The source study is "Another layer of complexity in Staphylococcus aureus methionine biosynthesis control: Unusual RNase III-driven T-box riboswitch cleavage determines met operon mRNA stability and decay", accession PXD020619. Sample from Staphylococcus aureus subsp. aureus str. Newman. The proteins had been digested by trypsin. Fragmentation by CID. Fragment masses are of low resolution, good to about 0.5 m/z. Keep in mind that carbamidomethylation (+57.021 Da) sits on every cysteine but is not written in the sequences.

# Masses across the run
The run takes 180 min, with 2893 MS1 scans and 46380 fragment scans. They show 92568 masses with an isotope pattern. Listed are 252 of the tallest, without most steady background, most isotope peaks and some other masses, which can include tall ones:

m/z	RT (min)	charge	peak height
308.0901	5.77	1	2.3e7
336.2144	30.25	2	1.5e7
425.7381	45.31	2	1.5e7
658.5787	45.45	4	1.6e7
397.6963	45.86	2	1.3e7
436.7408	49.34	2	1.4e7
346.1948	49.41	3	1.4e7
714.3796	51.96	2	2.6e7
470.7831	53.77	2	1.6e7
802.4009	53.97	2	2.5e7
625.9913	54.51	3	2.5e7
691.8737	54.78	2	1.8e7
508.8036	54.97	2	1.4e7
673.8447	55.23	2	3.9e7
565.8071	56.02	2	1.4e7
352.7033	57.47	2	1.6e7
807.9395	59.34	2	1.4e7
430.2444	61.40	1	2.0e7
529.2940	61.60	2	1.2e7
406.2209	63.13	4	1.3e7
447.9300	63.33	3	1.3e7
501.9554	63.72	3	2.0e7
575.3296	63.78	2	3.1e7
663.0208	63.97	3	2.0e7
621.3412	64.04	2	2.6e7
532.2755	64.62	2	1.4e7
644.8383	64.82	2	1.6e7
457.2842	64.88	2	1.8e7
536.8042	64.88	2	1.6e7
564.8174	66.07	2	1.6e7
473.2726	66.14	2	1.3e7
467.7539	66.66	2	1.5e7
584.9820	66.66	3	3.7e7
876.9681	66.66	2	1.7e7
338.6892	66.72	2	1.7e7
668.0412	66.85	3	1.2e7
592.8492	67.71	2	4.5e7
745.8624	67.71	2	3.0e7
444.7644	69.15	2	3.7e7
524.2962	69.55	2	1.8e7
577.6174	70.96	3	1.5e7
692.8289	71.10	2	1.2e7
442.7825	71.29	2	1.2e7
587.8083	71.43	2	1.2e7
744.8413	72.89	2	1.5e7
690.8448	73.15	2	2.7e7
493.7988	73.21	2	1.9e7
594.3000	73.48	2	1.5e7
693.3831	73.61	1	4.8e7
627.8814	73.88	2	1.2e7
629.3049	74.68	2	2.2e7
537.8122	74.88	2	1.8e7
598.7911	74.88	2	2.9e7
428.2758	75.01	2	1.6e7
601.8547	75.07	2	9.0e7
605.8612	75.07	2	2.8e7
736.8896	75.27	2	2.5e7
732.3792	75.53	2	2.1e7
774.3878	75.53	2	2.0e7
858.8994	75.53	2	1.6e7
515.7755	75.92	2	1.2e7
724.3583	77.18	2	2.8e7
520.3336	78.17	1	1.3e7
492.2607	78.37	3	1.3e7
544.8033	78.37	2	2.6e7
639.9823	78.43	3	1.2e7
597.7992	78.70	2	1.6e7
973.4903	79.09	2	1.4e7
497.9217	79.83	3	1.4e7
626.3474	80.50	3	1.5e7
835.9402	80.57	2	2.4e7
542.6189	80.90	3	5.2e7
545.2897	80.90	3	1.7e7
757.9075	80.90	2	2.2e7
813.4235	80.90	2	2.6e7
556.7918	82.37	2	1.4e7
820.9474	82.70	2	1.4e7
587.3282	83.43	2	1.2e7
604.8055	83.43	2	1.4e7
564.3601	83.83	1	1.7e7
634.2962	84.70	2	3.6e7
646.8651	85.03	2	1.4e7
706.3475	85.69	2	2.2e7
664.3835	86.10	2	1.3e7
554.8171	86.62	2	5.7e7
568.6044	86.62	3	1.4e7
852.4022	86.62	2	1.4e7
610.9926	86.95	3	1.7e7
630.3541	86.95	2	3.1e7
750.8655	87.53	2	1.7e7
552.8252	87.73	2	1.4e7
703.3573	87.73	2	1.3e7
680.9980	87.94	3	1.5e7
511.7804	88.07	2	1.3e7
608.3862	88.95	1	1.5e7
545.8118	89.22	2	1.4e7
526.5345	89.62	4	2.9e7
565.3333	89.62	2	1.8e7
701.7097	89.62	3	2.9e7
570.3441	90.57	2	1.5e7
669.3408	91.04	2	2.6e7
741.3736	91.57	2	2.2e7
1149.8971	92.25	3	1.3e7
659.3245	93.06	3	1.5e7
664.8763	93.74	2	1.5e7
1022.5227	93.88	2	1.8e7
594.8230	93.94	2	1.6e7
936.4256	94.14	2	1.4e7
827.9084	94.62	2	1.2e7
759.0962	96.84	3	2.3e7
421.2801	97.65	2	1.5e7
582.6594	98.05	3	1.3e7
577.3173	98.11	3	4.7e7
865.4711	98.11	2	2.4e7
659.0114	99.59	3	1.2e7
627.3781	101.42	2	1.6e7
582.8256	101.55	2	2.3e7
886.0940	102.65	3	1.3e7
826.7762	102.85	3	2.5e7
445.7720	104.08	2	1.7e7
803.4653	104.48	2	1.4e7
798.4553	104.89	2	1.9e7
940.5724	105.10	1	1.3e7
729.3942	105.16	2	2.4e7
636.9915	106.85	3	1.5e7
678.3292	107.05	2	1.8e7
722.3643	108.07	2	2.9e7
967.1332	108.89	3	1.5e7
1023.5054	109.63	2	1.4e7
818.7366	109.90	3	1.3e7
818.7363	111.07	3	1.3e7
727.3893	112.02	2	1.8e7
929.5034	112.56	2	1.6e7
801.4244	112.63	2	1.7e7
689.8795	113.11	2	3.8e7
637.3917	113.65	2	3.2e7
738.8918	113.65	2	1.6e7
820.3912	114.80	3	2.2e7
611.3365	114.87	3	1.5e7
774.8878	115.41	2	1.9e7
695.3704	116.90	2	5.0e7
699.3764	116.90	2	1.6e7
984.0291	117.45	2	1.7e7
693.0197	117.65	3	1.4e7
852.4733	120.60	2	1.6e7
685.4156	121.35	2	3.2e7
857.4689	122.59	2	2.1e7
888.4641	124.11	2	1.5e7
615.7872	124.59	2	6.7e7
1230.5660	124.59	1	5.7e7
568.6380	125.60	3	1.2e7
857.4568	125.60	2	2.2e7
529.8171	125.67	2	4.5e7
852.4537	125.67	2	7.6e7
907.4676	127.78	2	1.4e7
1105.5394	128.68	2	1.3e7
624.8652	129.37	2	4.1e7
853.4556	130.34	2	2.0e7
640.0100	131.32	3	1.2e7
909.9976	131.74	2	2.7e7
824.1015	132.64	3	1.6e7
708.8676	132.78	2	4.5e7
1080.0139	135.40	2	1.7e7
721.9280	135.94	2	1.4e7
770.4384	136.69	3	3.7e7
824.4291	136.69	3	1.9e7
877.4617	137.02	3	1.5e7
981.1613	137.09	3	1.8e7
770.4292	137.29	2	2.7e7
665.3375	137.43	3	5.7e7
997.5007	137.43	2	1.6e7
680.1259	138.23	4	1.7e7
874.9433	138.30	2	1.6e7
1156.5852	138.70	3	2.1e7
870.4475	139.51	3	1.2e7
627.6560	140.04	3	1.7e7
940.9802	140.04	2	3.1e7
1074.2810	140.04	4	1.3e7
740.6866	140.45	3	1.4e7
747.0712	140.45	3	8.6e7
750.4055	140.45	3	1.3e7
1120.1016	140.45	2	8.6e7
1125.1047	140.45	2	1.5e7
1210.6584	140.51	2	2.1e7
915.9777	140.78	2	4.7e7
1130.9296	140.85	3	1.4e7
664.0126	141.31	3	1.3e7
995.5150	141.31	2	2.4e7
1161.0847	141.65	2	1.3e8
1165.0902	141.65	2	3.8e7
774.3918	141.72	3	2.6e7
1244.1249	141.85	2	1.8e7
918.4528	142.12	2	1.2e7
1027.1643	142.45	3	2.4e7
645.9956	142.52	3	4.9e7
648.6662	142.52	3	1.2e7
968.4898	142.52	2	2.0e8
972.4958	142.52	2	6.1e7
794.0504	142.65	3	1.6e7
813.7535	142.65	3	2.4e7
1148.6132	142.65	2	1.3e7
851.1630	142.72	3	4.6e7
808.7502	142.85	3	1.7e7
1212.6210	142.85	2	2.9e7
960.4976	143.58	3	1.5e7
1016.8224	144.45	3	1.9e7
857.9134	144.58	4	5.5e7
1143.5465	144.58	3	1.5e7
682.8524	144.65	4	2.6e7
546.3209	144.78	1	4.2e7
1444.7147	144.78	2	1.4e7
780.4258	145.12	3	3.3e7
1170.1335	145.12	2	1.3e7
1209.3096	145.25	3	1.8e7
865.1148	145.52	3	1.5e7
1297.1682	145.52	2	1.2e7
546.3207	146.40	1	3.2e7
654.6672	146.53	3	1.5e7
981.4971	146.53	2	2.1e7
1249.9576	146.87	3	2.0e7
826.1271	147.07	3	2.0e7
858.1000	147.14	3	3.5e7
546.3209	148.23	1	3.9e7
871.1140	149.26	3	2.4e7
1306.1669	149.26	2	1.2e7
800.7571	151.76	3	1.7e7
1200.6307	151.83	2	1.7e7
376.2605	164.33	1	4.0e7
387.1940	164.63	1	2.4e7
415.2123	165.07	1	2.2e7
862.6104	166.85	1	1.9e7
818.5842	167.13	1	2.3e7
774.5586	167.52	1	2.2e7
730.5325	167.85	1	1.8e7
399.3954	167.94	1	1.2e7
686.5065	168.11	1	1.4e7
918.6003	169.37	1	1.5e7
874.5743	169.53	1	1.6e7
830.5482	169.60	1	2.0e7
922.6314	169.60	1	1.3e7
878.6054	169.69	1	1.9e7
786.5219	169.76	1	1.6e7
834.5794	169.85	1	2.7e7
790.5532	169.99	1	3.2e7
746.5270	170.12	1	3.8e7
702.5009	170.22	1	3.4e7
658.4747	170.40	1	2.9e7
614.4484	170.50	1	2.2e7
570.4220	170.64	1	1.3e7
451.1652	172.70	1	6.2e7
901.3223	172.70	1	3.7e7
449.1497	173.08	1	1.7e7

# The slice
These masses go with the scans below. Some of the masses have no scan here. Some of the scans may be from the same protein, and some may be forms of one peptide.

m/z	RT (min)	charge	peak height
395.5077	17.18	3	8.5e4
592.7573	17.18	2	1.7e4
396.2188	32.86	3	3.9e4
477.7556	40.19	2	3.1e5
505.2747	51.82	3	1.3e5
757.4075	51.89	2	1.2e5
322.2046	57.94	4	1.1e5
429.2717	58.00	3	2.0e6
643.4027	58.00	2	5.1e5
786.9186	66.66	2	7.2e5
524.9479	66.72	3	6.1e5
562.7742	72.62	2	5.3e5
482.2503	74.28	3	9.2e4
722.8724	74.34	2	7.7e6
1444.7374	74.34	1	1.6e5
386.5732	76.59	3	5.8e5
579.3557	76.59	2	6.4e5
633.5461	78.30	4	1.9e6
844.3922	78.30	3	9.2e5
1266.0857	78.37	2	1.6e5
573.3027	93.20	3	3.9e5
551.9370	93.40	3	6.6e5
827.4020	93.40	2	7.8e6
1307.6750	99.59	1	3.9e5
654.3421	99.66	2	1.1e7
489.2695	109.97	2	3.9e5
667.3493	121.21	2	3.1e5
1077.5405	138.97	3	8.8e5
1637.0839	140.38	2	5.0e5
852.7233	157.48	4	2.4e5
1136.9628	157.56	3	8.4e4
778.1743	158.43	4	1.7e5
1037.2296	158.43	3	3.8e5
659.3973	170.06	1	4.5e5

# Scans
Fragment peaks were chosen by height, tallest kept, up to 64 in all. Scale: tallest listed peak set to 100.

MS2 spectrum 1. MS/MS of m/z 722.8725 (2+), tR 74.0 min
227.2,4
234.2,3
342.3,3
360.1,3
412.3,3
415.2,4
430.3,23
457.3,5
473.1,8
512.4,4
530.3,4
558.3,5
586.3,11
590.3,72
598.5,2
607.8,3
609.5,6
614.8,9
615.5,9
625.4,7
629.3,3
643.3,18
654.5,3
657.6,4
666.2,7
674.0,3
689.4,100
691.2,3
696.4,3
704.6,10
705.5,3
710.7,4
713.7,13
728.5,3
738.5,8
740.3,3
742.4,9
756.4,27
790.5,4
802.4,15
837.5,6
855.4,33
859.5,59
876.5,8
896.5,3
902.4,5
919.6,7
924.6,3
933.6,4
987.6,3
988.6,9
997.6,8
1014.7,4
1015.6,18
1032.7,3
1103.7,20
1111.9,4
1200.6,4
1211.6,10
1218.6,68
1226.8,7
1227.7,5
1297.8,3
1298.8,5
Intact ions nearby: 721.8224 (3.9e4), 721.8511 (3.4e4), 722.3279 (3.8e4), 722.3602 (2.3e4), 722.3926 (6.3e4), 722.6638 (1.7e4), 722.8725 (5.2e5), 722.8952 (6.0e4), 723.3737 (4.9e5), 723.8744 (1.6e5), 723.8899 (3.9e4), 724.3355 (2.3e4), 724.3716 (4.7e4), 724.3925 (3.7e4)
Assignment: IIDDEGIVCPVSK
How sure: 0.99
Close rivals: nothing close
Protein: Glycine--tRNA ligase (glyQS, A6QHA8)
What each peak is: 227.2: b_2, 234.2: y_2, 342.3: b_3, 412.3: y_4-H2O, 430.3: y_4, 457.3: b_4, 558.3: a_5, 586.3: b_5, 590.3: y_5, 625.4: b_6-H2O, 643.3: b_6, 689.4: y_6, 713.7: parent-H2O^2, 728.5: a_7, 738.5: b_7-H2O, 756.4: b_7, 802.4: y_7, 837.5: b_8-H2O, 855.4: b_8, 859.5: y_8, 988.6: y_9, 997.6: b_9-H2O, 1015.6: b_9, 1103.7: y_10, 1200.6: y_11-H2O, 1211.6: b_11, 1218.6: y_11, 1298.8: b_12

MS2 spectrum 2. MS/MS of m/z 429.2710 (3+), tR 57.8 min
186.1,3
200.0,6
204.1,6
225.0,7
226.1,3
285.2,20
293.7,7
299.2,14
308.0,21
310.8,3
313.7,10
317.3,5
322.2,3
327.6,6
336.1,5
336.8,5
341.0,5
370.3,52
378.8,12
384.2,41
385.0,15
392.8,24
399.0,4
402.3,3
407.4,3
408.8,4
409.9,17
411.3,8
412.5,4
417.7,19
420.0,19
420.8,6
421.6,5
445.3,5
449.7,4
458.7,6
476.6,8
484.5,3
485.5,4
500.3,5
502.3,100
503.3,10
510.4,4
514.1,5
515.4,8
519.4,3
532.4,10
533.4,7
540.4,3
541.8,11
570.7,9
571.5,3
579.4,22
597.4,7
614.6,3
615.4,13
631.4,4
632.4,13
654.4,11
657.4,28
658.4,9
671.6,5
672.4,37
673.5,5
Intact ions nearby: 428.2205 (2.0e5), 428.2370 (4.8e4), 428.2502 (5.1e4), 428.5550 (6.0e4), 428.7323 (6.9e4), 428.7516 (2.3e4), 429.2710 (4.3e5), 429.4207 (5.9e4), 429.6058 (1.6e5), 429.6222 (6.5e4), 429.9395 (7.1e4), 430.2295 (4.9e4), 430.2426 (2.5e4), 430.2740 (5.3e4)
Assignment: KKLPFGIGQIGK
How sure: 0.99
Close rivals: nothing close
Protein: Glycine--tRNA ligase (glyQS, A6QHA8)
What each peak is: 204.1: y_2, 308.0: b_5^2 or y_6^2, 317.3: y_3, 370.3: b_3, 384.2: b_7-H2O^2 or b_7-NH3^2, 392.8: b_7^2, 445.3: y_4, 502.3: y_5, 503.3: y_5+i, 515.4: y_10^2, 541.8: b_10^2, 579.4: y_11^2, 614.6: b_5, 615.4: y_6, 671.6: b_6, 672.4: y_7, 673.5: y_7+i

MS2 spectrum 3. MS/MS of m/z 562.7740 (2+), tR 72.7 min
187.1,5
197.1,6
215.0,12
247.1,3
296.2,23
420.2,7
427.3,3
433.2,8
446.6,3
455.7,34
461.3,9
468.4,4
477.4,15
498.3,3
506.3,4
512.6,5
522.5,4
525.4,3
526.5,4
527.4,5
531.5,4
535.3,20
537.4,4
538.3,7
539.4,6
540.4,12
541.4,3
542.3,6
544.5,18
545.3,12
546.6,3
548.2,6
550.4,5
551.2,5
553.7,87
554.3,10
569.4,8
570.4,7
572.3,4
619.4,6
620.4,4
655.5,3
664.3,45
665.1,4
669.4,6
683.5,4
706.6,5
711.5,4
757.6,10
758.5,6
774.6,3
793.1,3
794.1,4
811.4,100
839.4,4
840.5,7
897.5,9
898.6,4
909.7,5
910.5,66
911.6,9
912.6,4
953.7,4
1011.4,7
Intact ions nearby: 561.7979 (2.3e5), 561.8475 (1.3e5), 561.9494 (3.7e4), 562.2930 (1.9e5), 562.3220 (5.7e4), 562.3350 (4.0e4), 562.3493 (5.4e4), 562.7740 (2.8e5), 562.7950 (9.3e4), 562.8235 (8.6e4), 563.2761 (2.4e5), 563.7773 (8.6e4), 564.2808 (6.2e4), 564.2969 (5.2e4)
Assignment: LTVFEDNMR
How sure: 0.99
Close rivals: nothing close
Protein: Adenylosuccinate lyase (purB, Q99SX9)
What each peak is: 187.1: a_2, 197.1: b_2-H2O, 215.0: b_2, 296.2: b_3-H2O, 420.2: y_3, 455.7: y_7^2, 461.3: b_4, 535.3: y_4, 553.7: parent-H2O^2, 572.3: b_5-H2O, 664.3: y_5, 665.1: y_5+i, 811.4: y_6, 910.5: y_7, 911.6: y_7+i, 1011.4: y_8

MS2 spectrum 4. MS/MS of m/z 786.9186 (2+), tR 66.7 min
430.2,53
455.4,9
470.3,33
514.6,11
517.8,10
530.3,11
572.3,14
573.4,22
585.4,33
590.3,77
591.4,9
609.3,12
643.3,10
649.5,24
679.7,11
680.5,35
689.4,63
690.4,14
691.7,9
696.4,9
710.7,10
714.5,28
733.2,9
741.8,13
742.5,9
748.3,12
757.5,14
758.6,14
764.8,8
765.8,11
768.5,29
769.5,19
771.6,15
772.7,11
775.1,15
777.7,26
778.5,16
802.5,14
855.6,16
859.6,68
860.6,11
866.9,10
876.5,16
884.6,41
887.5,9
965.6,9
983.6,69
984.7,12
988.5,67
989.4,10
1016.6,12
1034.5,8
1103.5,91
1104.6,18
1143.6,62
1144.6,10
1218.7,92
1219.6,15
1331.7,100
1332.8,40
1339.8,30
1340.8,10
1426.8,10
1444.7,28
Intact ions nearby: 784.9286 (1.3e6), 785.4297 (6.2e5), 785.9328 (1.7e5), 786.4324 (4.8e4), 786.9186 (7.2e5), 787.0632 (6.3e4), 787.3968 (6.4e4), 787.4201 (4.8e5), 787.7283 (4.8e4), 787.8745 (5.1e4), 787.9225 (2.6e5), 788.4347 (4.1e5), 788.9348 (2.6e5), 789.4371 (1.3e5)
Against scan 1, the neutral mass is about 128.09 Da heavier. Recurring here: that scan's y_5, y_6, y_7, y_8, y_9, y_10 and y_11. Moved by the same mass: that scan's b_3 to 470.3 (b_4 here), b_4 to 585.4 (b_5 here), b_7 to 884.6 (b_8 here), b_8 to 983.6 (b_9 here), b_9 to 1143.6 (b_10 here).
Assignment: KIIDDEGIVCPVSK
How sure: 0.99
Close rivals: nothing close
Protein: Glycine--tRNA ligase (glyQS, A6QHA8)
What each peak is: 430.2: y_4 or y_8^2, 470.3: b_4, 585.4: b_5, 590.3: y_5, 591.4: y_5+i, 689.4: y_6, 690.4: y_6+i, 696.4: b_6-H2O, 802.5: y_7, 859.6: y_8, 860.6: y_8+i, 884.6: b_8, 965.6: b_9-H2O, 983.6: b_9, 984.7: b_9+i, 988.5: y_9, 989.4: y_9+i, 1103.5: y_10, 1104.6: y_10+i, 1143.6: b_10, 1144.6: b_10+i, 1218.7: y_11, 1219.6: y_11+i, 1331.7: y_12, 1332.8: y_12+i, 1339.8: b_12, 1340.8: b_12+i, 1426.8: b_13, 1444.7: y_13

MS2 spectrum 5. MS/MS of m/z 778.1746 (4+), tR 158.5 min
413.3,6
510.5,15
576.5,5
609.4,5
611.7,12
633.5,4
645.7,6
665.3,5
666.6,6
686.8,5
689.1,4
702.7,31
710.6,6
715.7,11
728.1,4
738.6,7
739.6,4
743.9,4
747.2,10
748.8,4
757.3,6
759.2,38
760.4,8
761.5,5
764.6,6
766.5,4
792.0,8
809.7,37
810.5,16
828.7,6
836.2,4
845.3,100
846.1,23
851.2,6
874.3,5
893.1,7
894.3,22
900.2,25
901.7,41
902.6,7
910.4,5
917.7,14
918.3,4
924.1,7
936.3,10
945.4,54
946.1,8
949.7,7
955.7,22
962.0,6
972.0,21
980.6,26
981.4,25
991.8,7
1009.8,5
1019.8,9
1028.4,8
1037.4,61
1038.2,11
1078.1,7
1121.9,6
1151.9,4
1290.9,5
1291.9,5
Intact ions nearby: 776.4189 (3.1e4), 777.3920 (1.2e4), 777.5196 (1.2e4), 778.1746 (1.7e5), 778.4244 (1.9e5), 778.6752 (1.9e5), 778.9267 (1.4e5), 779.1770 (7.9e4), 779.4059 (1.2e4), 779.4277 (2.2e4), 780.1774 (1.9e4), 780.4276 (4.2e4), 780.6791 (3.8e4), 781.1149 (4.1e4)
Assignment: VEIAPEVLSVIASIATSEVEGITGHFAELK
How sure: 0.90
Close rivals: nothing close
Protein: Uncharacterized protein (NWMN_1430, A0A0H3KGP0)
What each peak is: 413.3: b_4, 510.5: b_5, 715.7: y_13^2, 747.2: b_15^2, 759.2: y_14^2, 809.7: y_15^2, 845.3: y_16^2, 900.2: y_26^3, 901.7: y_17^2, 945.4: y_18^2, 980.6: y_19^2, 1019.8: b_20^2, 1028.4: y_20-H2O^2 or y_20-NH3^2, 1037.4: b_10 or y_20^2

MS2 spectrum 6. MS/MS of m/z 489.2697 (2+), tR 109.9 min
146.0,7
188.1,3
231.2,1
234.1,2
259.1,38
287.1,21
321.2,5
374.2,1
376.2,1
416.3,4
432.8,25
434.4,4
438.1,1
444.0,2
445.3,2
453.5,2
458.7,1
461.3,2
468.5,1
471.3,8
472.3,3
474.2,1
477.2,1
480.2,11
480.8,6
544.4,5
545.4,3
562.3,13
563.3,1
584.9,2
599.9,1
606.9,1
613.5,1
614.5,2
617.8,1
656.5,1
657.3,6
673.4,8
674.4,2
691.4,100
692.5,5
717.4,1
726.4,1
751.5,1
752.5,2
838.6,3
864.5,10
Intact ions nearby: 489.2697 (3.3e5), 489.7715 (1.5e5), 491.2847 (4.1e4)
Assignment: (+26.02)-IFEQLSSK
How sure: 0.30
Close rivals: something unlisted 0.70
Protein: Glycine--tRNA ligase (glyQS, A6QHA8), if the peptide is right
What each peak is: 234.1: y_2, 259.1: a_2, 287.1: b_2, 321.2: y_3, 434.4: y_4, 480.2: parent-H2O^2, 562.3: y_5, 563.3: y_5+i, 657.3: b_5, 673.4: y_6-H2O, 691.4: y_6, 692.5: y_6+i, 838.6: y_7

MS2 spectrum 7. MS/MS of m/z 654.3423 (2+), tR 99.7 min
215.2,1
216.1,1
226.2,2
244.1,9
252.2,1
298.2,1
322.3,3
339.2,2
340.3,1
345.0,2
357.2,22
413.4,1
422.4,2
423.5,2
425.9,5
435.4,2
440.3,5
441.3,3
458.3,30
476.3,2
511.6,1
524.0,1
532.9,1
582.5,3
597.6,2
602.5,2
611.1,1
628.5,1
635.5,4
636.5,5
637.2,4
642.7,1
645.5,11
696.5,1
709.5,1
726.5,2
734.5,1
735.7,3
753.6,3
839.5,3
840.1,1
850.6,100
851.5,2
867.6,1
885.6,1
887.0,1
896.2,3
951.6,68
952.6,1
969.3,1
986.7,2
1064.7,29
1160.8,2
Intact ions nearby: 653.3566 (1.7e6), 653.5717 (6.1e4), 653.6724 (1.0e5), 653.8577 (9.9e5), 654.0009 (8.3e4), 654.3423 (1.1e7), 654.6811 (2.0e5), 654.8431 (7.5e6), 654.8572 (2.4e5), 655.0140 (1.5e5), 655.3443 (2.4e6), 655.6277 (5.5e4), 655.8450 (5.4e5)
Assignment: NEITPGNFIFR
How sure: 0.99
Close rivals: nothing close
Protein: Glycine--tRNA ligase (glyQS, A6QHA8)
What each peak is: 226.2: b_2-H2O, 244.1: b_2, 322.3: y_2, 357.2: b_3, 425.9: y_7^2, 440.3: b_4-H2O, 458.3: b_4, 476.3: y_8^2, 582.5: y_4, 645.5: parent-H2O^2, 753.6: y_6, 850.6: y_7, 851.5: y_7+i, 951.6: y_8, 952.6: y_8+i, 1064.7: y_9

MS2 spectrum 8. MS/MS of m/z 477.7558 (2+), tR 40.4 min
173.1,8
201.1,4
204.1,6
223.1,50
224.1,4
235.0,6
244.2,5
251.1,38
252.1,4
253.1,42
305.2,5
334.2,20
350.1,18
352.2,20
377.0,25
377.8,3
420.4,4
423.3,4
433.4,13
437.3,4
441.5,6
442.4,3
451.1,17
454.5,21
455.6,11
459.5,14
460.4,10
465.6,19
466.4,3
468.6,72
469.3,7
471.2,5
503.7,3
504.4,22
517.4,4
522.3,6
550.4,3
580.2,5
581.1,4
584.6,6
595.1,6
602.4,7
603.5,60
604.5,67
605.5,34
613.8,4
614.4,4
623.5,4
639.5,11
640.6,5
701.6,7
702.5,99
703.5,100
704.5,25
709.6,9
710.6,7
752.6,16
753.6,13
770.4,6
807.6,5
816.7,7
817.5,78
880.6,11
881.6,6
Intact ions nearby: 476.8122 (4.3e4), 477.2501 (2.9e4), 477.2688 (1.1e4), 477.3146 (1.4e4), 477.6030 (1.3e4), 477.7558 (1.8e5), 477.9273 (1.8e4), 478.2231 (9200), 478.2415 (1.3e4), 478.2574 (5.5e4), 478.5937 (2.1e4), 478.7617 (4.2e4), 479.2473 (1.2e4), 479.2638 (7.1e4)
Assignment: HDVVAFTR(+10.01)
How sure: 0.99
Close rivals: nothing close
Protein: Adenylosuccinate lyase (purB, Q99SX9)
What each peak is: 253.1: b_2 or y_4^2, 334.2: b_3-H2O, 352.2: b_3, 423.3: a_4, 433.4: y_3, 468.6: parent-H2O^2, 504.4: y_4, 522.3: b_5, 603.5: y_5, 702.5: y_6, 752.6: b_7-H2O, 770.4: b_7, 817.5: y_7

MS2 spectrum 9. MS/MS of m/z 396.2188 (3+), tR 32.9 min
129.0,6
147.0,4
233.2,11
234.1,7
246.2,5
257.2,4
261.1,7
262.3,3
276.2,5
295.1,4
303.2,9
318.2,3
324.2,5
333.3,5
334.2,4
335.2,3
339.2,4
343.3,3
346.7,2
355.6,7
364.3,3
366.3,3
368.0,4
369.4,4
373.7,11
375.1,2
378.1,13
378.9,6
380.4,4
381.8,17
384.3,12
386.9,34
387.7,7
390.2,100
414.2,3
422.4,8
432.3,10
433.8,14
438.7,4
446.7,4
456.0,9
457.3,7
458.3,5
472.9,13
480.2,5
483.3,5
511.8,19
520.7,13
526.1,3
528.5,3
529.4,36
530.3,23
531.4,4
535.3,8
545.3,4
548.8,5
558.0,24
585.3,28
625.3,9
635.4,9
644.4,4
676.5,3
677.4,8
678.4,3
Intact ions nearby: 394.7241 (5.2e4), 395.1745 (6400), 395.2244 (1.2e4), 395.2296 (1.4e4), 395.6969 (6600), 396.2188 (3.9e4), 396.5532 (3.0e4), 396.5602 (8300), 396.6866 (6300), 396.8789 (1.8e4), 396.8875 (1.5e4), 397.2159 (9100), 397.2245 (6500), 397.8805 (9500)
Assignment: QVREEIEVGK
How sure: 0.99
Close rivals: nothing close
Protein: Adenylosuccinate lyase (purB, Q99SX9)
What each peak is: 147.0: y_1, 303.2: y_3, 378.1: b_6^2, 384.3: b_3, 390.2: parent-H2O^3, 432.3: y_4, 433.8: b_7-H2O^2, 511.8: b_9-H2O^2, 529.4: y_9^2, 545.3: y_5

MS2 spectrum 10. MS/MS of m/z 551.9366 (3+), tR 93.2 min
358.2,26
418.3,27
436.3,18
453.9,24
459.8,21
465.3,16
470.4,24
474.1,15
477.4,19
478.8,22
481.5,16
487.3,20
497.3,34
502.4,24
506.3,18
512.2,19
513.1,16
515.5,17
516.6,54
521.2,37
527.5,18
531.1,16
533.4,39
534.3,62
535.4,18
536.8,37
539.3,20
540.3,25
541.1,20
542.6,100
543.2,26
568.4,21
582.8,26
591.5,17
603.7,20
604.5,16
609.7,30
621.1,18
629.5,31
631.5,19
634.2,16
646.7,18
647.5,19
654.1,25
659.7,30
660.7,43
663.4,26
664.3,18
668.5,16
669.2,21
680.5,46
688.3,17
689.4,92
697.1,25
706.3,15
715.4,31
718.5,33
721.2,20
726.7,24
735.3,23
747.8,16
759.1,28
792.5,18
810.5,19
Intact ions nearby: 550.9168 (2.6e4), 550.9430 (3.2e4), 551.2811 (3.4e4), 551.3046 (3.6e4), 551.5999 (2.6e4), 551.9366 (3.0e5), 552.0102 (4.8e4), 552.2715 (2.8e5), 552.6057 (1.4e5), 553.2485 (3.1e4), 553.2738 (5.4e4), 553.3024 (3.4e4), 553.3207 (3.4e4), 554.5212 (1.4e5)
Assignment: YIPYCIEPSLGADR
How sure: 0.95
Close rivals: nothing close
Protein: Glycine--tRNA ligase (glyQS, A6QHA8)
What each peak is: 358.2: y_7^2, 418.3: y_4, 470.4: b_7^2 or y_9-H2O^2, 531.1: y_5, 647.5: b_11^2, 689.4: y_12^2, 697.1: b_5, 715.4: y_7

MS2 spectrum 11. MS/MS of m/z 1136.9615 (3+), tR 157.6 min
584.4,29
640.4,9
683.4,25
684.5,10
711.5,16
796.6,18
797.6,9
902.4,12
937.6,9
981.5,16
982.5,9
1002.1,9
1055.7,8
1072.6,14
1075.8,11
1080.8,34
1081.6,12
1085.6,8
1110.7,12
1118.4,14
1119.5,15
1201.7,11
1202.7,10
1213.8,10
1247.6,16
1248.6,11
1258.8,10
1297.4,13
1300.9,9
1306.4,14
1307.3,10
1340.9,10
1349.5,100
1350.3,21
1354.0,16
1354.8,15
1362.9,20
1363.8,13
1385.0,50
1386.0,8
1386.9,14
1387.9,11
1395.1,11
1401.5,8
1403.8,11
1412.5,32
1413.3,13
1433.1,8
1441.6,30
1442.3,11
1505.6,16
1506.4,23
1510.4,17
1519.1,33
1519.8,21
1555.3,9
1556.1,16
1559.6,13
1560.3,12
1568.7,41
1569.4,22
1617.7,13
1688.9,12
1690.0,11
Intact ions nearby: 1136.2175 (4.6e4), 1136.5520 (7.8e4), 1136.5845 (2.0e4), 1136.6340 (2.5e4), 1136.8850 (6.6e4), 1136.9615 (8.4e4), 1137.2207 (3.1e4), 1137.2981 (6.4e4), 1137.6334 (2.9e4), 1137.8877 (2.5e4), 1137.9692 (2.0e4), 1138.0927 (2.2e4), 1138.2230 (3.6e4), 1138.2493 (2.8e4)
Assignment: LGKVEIAPEVLSVIASIATSEVEGITGHFAELK selected as M+1
How sure: 0.90
Close rivals: nothing close
Protein: Uncharacterized protein (NWMN_1430, A0A0H3KGP0)
What each peak is: 640.4: b_6, 683.4: a_7, 711.5: b_7, 902.4: y_8, 937.6: b_9, 1055.7: y_10-NH3, 1072.6: y_10, 1201.7: y_11, 1202.7: y_11+i, 1300.9: y_25^2 or y_12, 1349.5: y_26^2, 1385.0: y_27^2, 1401.5: b_28^2, 1433.1: y_28-NH3^2, 1441.6: y_28^2, 1510.4: b_30^2, 1519.8: b_15, 1555.3: y_30^2, 1617.7: y_15, 1688.9: y_16, 1690.0: y_16+i

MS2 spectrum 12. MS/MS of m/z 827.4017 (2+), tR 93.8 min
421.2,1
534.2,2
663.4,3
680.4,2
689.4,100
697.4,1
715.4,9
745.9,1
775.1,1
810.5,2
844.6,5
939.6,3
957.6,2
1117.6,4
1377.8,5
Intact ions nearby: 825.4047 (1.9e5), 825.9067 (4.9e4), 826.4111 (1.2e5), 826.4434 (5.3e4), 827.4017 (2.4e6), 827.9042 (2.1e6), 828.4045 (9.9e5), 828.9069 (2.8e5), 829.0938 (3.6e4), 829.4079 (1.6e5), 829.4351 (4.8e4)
Assignment: YIPYCIEPSLGADR
How sure: 0.90
Close rivals: nothing close
Protein: Glycine--tRNA ligase (glyQS, A6QHA8)
What each peak is: 689.4: y_12^2, 715.4: y_7, 810.5: b_6, 844.6: y_8, 957.6: y_9, 1117.6: y_10, 1377.8: y_12

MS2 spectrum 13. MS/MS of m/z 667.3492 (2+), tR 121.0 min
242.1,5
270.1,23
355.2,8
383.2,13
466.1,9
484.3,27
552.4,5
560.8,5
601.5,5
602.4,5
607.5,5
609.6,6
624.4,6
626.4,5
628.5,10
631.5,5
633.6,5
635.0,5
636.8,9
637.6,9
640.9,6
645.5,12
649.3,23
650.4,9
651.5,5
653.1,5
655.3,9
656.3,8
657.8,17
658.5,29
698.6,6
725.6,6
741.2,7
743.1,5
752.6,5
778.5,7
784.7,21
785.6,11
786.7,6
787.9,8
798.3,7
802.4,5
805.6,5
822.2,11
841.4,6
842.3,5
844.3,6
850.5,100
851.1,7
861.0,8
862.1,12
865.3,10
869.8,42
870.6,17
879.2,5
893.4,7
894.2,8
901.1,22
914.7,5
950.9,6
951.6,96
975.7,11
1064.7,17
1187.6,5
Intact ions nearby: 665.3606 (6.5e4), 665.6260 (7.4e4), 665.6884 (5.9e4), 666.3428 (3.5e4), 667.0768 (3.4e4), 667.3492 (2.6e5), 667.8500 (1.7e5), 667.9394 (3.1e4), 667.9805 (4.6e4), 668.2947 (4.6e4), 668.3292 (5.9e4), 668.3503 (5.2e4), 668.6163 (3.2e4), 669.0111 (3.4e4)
Assignment: (+26.02)-NEITPGNFIFR
How sure: 0.35
Close rivals: something unlisted 0.65
Protein: Glycine--tRNA ligase (glyQS, A6QHA8), if the peptide is right
What each peak is: 242.1: a_2, 270.1: b_2, 355.2: a_3, 383.2: b_3, 466.1: b_4-H2O, 484.3: b_4, 658.5: parent-H2O^2, 850.5: y_7, 951.6: y_8, 1064.7: y_9

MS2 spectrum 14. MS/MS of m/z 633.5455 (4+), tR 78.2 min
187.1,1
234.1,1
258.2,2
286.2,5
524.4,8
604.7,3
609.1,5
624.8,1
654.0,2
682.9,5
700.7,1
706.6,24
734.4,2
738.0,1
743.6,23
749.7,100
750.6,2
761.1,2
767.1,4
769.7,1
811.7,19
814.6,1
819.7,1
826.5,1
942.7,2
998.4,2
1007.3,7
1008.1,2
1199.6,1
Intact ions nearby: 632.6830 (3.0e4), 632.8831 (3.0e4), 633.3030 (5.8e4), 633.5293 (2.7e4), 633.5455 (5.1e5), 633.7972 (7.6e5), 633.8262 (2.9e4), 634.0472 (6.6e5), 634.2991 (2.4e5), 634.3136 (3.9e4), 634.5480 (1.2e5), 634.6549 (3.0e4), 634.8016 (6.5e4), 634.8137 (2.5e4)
Assignment: VWEASGHLNNFNDPMIDNKDSK
How sure: 0.99
Close rivals: nothing close
Protein: Glycine--tRNA ligase (glyQS, A6QHA8)
What each peak is: 258.2: a_2, 286.2: b_2, 524.4: y_9^2, 682.9: y_18^3, 706.6: y_19^3, 743.6: y_20-H2O^3, 749.7: y_20^3, 811.7: y_21^3, 942.7: y_16-H2O^2

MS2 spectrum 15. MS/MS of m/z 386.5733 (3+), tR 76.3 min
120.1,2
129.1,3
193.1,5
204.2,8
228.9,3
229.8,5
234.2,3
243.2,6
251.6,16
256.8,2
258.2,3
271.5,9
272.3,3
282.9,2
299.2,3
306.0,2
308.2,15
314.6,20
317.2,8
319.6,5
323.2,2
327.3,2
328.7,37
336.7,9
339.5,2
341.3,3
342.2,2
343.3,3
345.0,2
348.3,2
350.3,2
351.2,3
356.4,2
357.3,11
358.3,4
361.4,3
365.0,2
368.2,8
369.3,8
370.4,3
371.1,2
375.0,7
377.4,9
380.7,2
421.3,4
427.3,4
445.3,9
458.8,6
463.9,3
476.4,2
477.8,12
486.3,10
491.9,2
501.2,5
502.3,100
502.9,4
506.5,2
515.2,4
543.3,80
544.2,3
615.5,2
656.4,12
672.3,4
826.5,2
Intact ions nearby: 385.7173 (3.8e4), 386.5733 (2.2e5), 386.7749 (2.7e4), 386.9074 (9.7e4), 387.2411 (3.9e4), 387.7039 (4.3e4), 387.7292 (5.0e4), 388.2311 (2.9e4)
Compared with scan 2, this peptide measures about 128.09 Da lighter. Shared peaks include scan 2's y_2, y_3, y_4, y_5, y_6 and y_7. Moved by the same mass, divided by the ion's charge: scan 2's b_5 to 486.3 (b_4 here), b_6 to 543.3 (b_5 here), b_7^2 to 328.7 (b_6^2 here), b_10^2 to 477.8 (b_9^2 here).
Assignment: KLPFGIGQIGK
How sure: 0.99
Close rivals: nothing close
Protein: Glycine--tRNA ligase (glyQS, A6QHA8)
What each peak is: 120.1: immonium F, 129.1: y_1-H2O, 204.2: y_2, 251.6: y_5^2, 308.2: y_6^2, 317.2: y_3, 328.7: b_6^2, 336.7: y_7^2, 357.3: b_7^2, 421.3: b_8^2, 445.3: y_4, 458.8: y_9^2, 477.8: b_9^2, 486.3: b_4, 502.3: y_5, 543.3: b_5, 544.2: b_5+i, 615.5: y_6, 656.4: b_6, 672.3: y_7

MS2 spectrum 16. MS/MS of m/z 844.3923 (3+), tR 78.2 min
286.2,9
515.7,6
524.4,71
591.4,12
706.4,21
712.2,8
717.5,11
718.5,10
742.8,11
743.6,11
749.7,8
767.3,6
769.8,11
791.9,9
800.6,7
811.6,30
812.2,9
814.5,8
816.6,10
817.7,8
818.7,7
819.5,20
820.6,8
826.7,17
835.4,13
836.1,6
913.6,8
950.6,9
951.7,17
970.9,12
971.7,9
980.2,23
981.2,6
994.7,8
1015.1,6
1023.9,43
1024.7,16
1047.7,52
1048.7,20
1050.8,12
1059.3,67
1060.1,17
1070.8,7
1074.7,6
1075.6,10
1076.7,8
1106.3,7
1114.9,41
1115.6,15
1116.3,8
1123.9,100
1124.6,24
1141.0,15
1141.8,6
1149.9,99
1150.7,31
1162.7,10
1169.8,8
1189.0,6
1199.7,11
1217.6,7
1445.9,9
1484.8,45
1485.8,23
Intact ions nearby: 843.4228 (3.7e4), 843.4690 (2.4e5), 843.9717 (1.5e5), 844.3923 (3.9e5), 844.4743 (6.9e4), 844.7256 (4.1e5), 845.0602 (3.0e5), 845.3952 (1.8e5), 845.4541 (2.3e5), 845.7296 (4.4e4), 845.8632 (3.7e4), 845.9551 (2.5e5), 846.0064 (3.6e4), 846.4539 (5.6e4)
Same neutral mass as scan 14, at another charge and at about the same time. Shared peaks include that scan's b_2, y_9^2 and y_21^3.
Assignment: VWEASGHLNNFNDPMIDNKDSK
How sure: 0.99
Close rivals: nothing close
Protein: Glycine--tRNA ligase (glyQS, A6QHA8)
What each peak is: 286.2: b_2, 524.4: y_9^2, 591.4: y_5, 706.4: y_6, 712.2: y_12^2, 742.8: b_13^2, 767.3: b_7, 769.8: y_13^2, 811.6: y_21^3, 819.5: y_7, 820.6: y_7+i, 826.7: y_14^2, 913.6: b_16^2, 950.6: y_8, 951.7: y_16^2, 980.2: y_17^2, 994.7: b_9, 1023.9: y_18^2, 1047.7: y_9, 1048.7: y_9+i, 1059.3: y_19^2, 1114.9: y_20-H2O^2, 1123.9: y_20^2, 1149.9: b_20^2, 1162.7: y_10, 1484.8: b_13, 1485.8: b_13+i

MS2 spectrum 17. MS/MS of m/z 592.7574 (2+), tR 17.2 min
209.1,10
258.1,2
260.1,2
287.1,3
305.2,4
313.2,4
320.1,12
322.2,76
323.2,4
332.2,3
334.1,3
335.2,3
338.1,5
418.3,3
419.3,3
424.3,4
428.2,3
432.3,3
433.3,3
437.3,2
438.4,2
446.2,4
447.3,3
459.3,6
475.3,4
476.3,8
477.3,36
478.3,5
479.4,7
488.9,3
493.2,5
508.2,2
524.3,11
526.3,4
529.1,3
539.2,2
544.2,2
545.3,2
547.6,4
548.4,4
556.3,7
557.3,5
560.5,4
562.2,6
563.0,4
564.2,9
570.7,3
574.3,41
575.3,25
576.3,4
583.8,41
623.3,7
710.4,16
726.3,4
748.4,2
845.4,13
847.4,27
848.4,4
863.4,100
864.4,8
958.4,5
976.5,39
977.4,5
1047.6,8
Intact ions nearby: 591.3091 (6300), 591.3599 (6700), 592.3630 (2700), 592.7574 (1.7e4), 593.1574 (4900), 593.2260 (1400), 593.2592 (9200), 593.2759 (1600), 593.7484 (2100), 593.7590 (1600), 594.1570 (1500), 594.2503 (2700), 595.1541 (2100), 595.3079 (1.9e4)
Assignment: HAEHSGEDFR
How sure: 0.99
Close rivals: nothing close
Protein: Glycine--tRNA ligase (glyQS, A6QHA8)
What each peak is: 209.1: b_2, 320.1: b_3-H2O, 322.2: y_2, 338.1: b_3, 419.3: y_3-H2O, 437.3: y_3, 475.3: b_4, 524.3: y_9^2, 544.2: b_5-H2O, 548.4: y_4-H2O, 562.2: b_5, 583.8: parent-H2O^2, 623.3: y_5, 710.4: y_6, 748.4: b_7, 845.4: b_8-H2O, 847.4: y_7, 848.4: y_7+i, 863.4: b_8, 864.4: b_8+i, 958.4: y_8-H2O, 976.5: y_8, 977.4: y_8+i

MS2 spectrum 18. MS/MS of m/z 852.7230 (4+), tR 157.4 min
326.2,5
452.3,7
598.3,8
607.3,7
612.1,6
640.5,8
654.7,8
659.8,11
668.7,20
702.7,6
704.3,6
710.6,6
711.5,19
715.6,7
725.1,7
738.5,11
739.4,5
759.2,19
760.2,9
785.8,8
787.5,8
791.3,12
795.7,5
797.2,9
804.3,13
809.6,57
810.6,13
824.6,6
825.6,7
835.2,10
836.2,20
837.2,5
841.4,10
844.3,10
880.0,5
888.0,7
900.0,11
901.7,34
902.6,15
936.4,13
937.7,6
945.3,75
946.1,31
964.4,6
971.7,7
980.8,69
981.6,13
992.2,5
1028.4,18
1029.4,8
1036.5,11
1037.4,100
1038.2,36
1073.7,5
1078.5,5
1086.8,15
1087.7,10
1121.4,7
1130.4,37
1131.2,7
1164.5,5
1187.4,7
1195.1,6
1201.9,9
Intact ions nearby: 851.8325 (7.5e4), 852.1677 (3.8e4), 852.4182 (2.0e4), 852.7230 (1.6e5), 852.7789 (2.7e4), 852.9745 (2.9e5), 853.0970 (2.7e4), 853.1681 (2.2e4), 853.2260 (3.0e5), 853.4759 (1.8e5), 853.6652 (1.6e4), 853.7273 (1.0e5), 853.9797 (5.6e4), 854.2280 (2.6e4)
Against scan 5, this peptide measures about 298.19 Da heavier. Shared peaks include scan 5's y_13^2, y_14^2, y_15^2, y_17^2, y_18^2, y_19^2 and y_26^3. Shifted by that mass: scan 5's b_4 to 711.5 (b_7 here).
Assignment: LGKVEIAPEVLSVIASIATSEVEGITGHFAELK
How sure: 0.99
Close rivals: nothing close
Protein: Uncharacterized protein (NWMN_1430, A0A0H3KGP0)
What each peak is: 607.3: y_5, 640.5: b_6, 668.7: b_13^2, 711.5: b_7, 715.6: y_13^2, 759.2: y_14^2, 804.3: b_16^2, 809.6: y_15^2, 836.2: y_16-H2O^2, 900.0: y_26^3, 901.7: y_17^2, 945.3: y_18^2, 980.8: y_19^2, 1036.5: b_10, 1037.4: y_20^2, 1086.8: y_21^2, 1130.4: y_22^2, 1201.9: y_11

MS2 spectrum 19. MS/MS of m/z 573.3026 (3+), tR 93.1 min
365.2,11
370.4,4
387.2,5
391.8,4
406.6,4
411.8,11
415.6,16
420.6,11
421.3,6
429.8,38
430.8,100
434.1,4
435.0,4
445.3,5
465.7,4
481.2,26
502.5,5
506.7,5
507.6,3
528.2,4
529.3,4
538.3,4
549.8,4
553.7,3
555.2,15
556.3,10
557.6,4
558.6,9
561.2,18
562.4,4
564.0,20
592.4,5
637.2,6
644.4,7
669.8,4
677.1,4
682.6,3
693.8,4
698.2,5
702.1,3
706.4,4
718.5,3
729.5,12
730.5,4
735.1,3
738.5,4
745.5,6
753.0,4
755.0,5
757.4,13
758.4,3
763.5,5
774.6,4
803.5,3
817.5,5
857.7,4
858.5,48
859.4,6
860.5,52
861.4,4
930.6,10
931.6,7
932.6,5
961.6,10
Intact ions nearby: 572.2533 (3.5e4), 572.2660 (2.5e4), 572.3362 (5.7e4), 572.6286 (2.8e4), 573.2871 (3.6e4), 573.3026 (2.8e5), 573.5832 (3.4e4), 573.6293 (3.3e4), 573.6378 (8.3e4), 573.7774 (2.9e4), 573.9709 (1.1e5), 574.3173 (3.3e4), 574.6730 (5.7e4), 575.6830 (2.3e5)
Assignment: SFR(+10.01)NEITPGNFIFR(+10.01)
How sure: 0.99
Close rivals: nothing close
Protein: Glycine--tRNA ligase (glyQS, A6QHA8)
What each peak is: 429.8: b_7^2, 430.8: y_7^2, 445.3: y_3, 481.2: y_8^2, 564.0: b_10^2, 592.4: y_4, 644.4: b_5, 706.4: y_5, 729.5: a_6, 745.5: y_6-H2O, 757.4: b_6, 763.5: y_6, 858.5: b_7, 859.4: b_7+i, 860.5: y_7, 861.4: y_7+i, 961.6: y_8

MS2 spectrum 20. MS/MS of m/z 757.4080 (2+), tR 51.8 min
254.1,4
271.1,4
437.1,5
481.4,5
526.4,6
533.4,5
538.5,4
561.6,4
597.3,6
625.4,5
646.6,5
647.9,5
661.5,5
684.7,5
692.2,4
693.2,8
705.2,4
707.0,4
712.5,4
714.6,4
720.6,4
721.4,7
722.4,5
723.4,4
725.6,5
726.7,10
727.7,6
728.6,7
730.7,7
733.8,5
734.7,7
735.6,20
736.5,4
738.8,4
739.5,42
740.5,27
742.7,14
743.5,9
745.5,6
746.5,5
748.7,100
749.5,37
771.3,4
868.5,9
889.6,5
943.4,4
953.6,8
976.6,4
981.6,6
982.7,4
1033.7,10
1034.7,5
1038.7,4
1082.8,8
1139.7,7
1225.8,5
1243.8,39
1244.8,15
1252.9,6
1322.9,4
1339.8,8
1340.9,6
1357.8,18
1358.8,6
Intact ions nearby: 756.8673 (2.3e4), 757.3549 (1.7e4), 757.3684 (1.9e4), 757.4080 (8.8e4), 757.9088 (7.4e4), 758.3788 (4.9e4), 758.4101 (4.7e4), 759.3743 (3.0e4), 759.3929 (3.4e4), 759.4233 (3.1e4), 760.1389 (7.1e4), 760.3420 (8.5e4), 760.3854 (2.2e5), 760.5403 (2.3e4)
Assignment: RNPIGSENITGISR
How sure: 0.99
Close rivals: nothing close
Protein: Adenylosuccinate lyase (purB, Q99SX9)
What each peak is: 271.1: b_2, 481.4: b_4, 533.4: y_5, 538.5: b_5, 625.4: b_6, 646.6: y_6, 748.7: parent-H2O^2, 868.5: b_8, 889.6: y_8, 953.6: a_9, 976.6: y_9, 981.6: b_9, 982.7: b_9+i, 1033.7: y_10, 1034.7: y_10+i, 1082.8: b_10, 1139.7: b_11, 1225.8: y_12-H2O, 1243.8: y_12, 1244.8: y_12+i, 1252.9: b_12, 1322.9: b_13-NH3, 1339.8: b_13, 1357.8: y_13, 1358.8: y_13+i

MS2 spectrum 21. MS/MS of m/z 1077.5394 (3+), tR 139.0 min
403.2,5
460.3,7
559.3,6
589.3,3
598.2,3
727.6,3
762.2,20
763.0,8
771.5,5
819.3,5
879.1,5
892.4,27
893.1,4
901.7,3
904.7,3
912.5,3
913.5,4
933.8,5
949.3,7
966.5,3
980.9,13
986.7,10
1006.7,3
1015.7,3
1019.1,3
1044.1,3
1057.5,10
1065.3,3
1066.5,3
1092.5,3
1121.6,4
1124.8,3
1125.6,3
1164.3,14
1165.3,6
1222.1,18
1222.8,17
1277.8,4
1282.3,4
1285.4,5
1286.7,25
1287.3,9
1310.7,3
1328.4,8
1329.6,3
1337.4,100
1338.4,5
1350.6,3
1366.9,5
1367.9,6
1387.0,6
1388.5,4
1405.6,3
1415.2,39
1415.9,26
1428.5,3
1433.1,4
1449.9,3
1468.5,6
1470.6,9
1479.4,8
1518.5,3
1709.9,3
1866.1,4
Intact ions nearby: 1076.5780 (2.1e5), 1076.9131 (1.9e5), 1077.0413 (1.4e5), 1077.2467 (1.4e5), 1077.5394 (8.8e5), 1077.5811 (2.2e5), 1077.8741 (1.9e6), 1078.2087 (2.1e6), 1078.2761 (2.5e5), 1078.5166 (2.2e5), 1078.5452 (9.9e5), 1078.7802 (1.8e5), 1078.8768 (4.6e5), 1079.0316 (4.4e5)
Assignment: (+26.02)-TFQGVTEDSTNEIFLRPETAQGIFVNYK
How sure: 0.40
Close rivals: something unlisted 0.60
Protein: Glycine--tRNA ligase (glyQS, A6QHA8), if the peptide is right
What each peak is: 403.2: b_3, 460.3: b_4, 559.3: b_5, 762.2: y_13^2, 892.4: y_15^2, 1092.5: b_10, 1164.3: y_20^2, 1366.9: y_12, 1367.9: y_12+i, 1415.2: y_25^2

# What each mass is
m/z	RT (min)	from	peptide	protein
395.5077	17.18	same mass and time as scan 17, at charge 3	HAEHSGEDFR	glyQS
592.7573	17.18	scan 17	HAEHSGEDFR	glyQS
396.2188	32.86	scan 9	QVREEIEVGK	purB
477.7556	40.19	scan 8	HDVVAFTR(+10.01)	purB
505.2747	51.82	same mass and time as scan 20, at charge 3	RNPIGSENITGISR	purB
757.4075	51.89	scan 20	RNPIGSENITGISR	purB
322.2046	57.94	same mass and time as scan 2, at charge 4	KKLPFGIGQIGK	glyQS
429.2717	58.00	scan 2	KKLPFGIGQIGK	glyQS
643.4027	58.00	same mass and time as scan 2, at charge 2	KKLPFGIGQIGK	glyQS
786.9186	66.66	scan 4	KIIDDEGIVCPVSK	glyQS
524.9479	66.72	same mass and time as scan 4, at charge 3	KIIDDEGIVCPVSK	glyQS
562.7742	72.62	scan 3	LTVFEDNMR	purB
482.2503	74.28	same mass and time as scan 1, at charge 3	IIDDEGIVCPVSK	glyQS
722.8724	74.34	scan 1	IIDDEGIVCPVSK	glyQS
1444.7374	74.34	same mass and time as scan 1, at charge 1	IIDDEGIVCPVSK	glyQS
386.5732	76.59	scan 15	KLPFGIGQIGK	glyQS
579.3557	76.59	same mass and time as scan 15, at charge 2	KLPFGIGQIGK	glyQS
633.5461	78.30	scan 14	VWEASGHLNNFNDPMIDNKDSK	glyQS
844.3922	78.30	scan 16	VWEASGHLNNFNDPMIDNKDSK	glyQS
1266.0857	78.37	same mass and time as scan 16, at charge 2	VWEASGHLNNFNDPMIDNKDSK	glyQS
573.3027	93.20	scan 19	SFR(+10.01)NEITPGNFIFR(+10.01)	glyQS
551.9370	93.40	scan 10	YIPYCIEPSLGADR	glyQS
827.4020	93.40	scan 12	YIPYCIEPSLGADR	glyQS
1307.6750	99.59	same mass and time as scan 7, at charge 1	NEITPGNFIFR	glyQS
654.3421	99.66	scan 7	NEITPGNFIFR	glyQS
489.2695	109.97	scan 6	(+26.02)-IFEQLSSK (only a guess)	glyQS, if the peptide is right
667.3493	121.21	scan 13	(+26.02)-NEITPGNFIFR (only a guess)	glyQS, if the peptide is right
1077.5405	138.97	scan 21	(+26.02)-TFQGVTEDSTNEIFLRPETAQGIFVNYK (only a guess)	glyQS, if the peptide is right
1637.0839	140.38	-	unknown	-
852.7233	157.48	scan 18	LGKVEIAPEVLSVIASIATSEVEGITGHFAELK	Uncharacterized protein (A0A0H3KGP0)
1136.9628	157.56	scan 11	LGKVEIAPEVLSVIASIATSEVEGITGHFAELK selected as M+1	Uncharacterized protein (A0A0H3KGP0)
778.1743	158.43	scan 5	VEIAPEVLSVIASIATSEVEGITGHFAELK	Uncharacterized protein (A0A0H3KGP0)
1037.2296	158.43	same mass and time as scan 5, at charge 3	VEIAPEVLSVIASIATSEVEGITGHFAELK	Uncharacterized protein (A0A0H3KGP0)
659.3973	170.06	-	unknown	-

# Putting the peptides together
- Scans 1, 2, 4, 7, 10, 12, 14, 15, 16, 17 and 19: 9 peptides of Glycine--tRNA ligase (glyQS, A6QHA8). These scans cover residues 73-94, 128-141, 192-217, 305-314 and 324-337 of its 463 residues. Scans 6, 13 and 21 may belong here too.
- Scans 3, 8, 9 and 20: 4 peptides of Adenylosuccinate lyase (purB, Q99SX9). These scans cover residues 68-75, 170-179, 269-282 and 334-342 of its 431 residues.
- Scans 5, 11 and 18: 2 peptides of Uncharacterized protein (NWMN_1430, A0A0H3KGP0). These scans cover residues 12-44 of its 120 residues.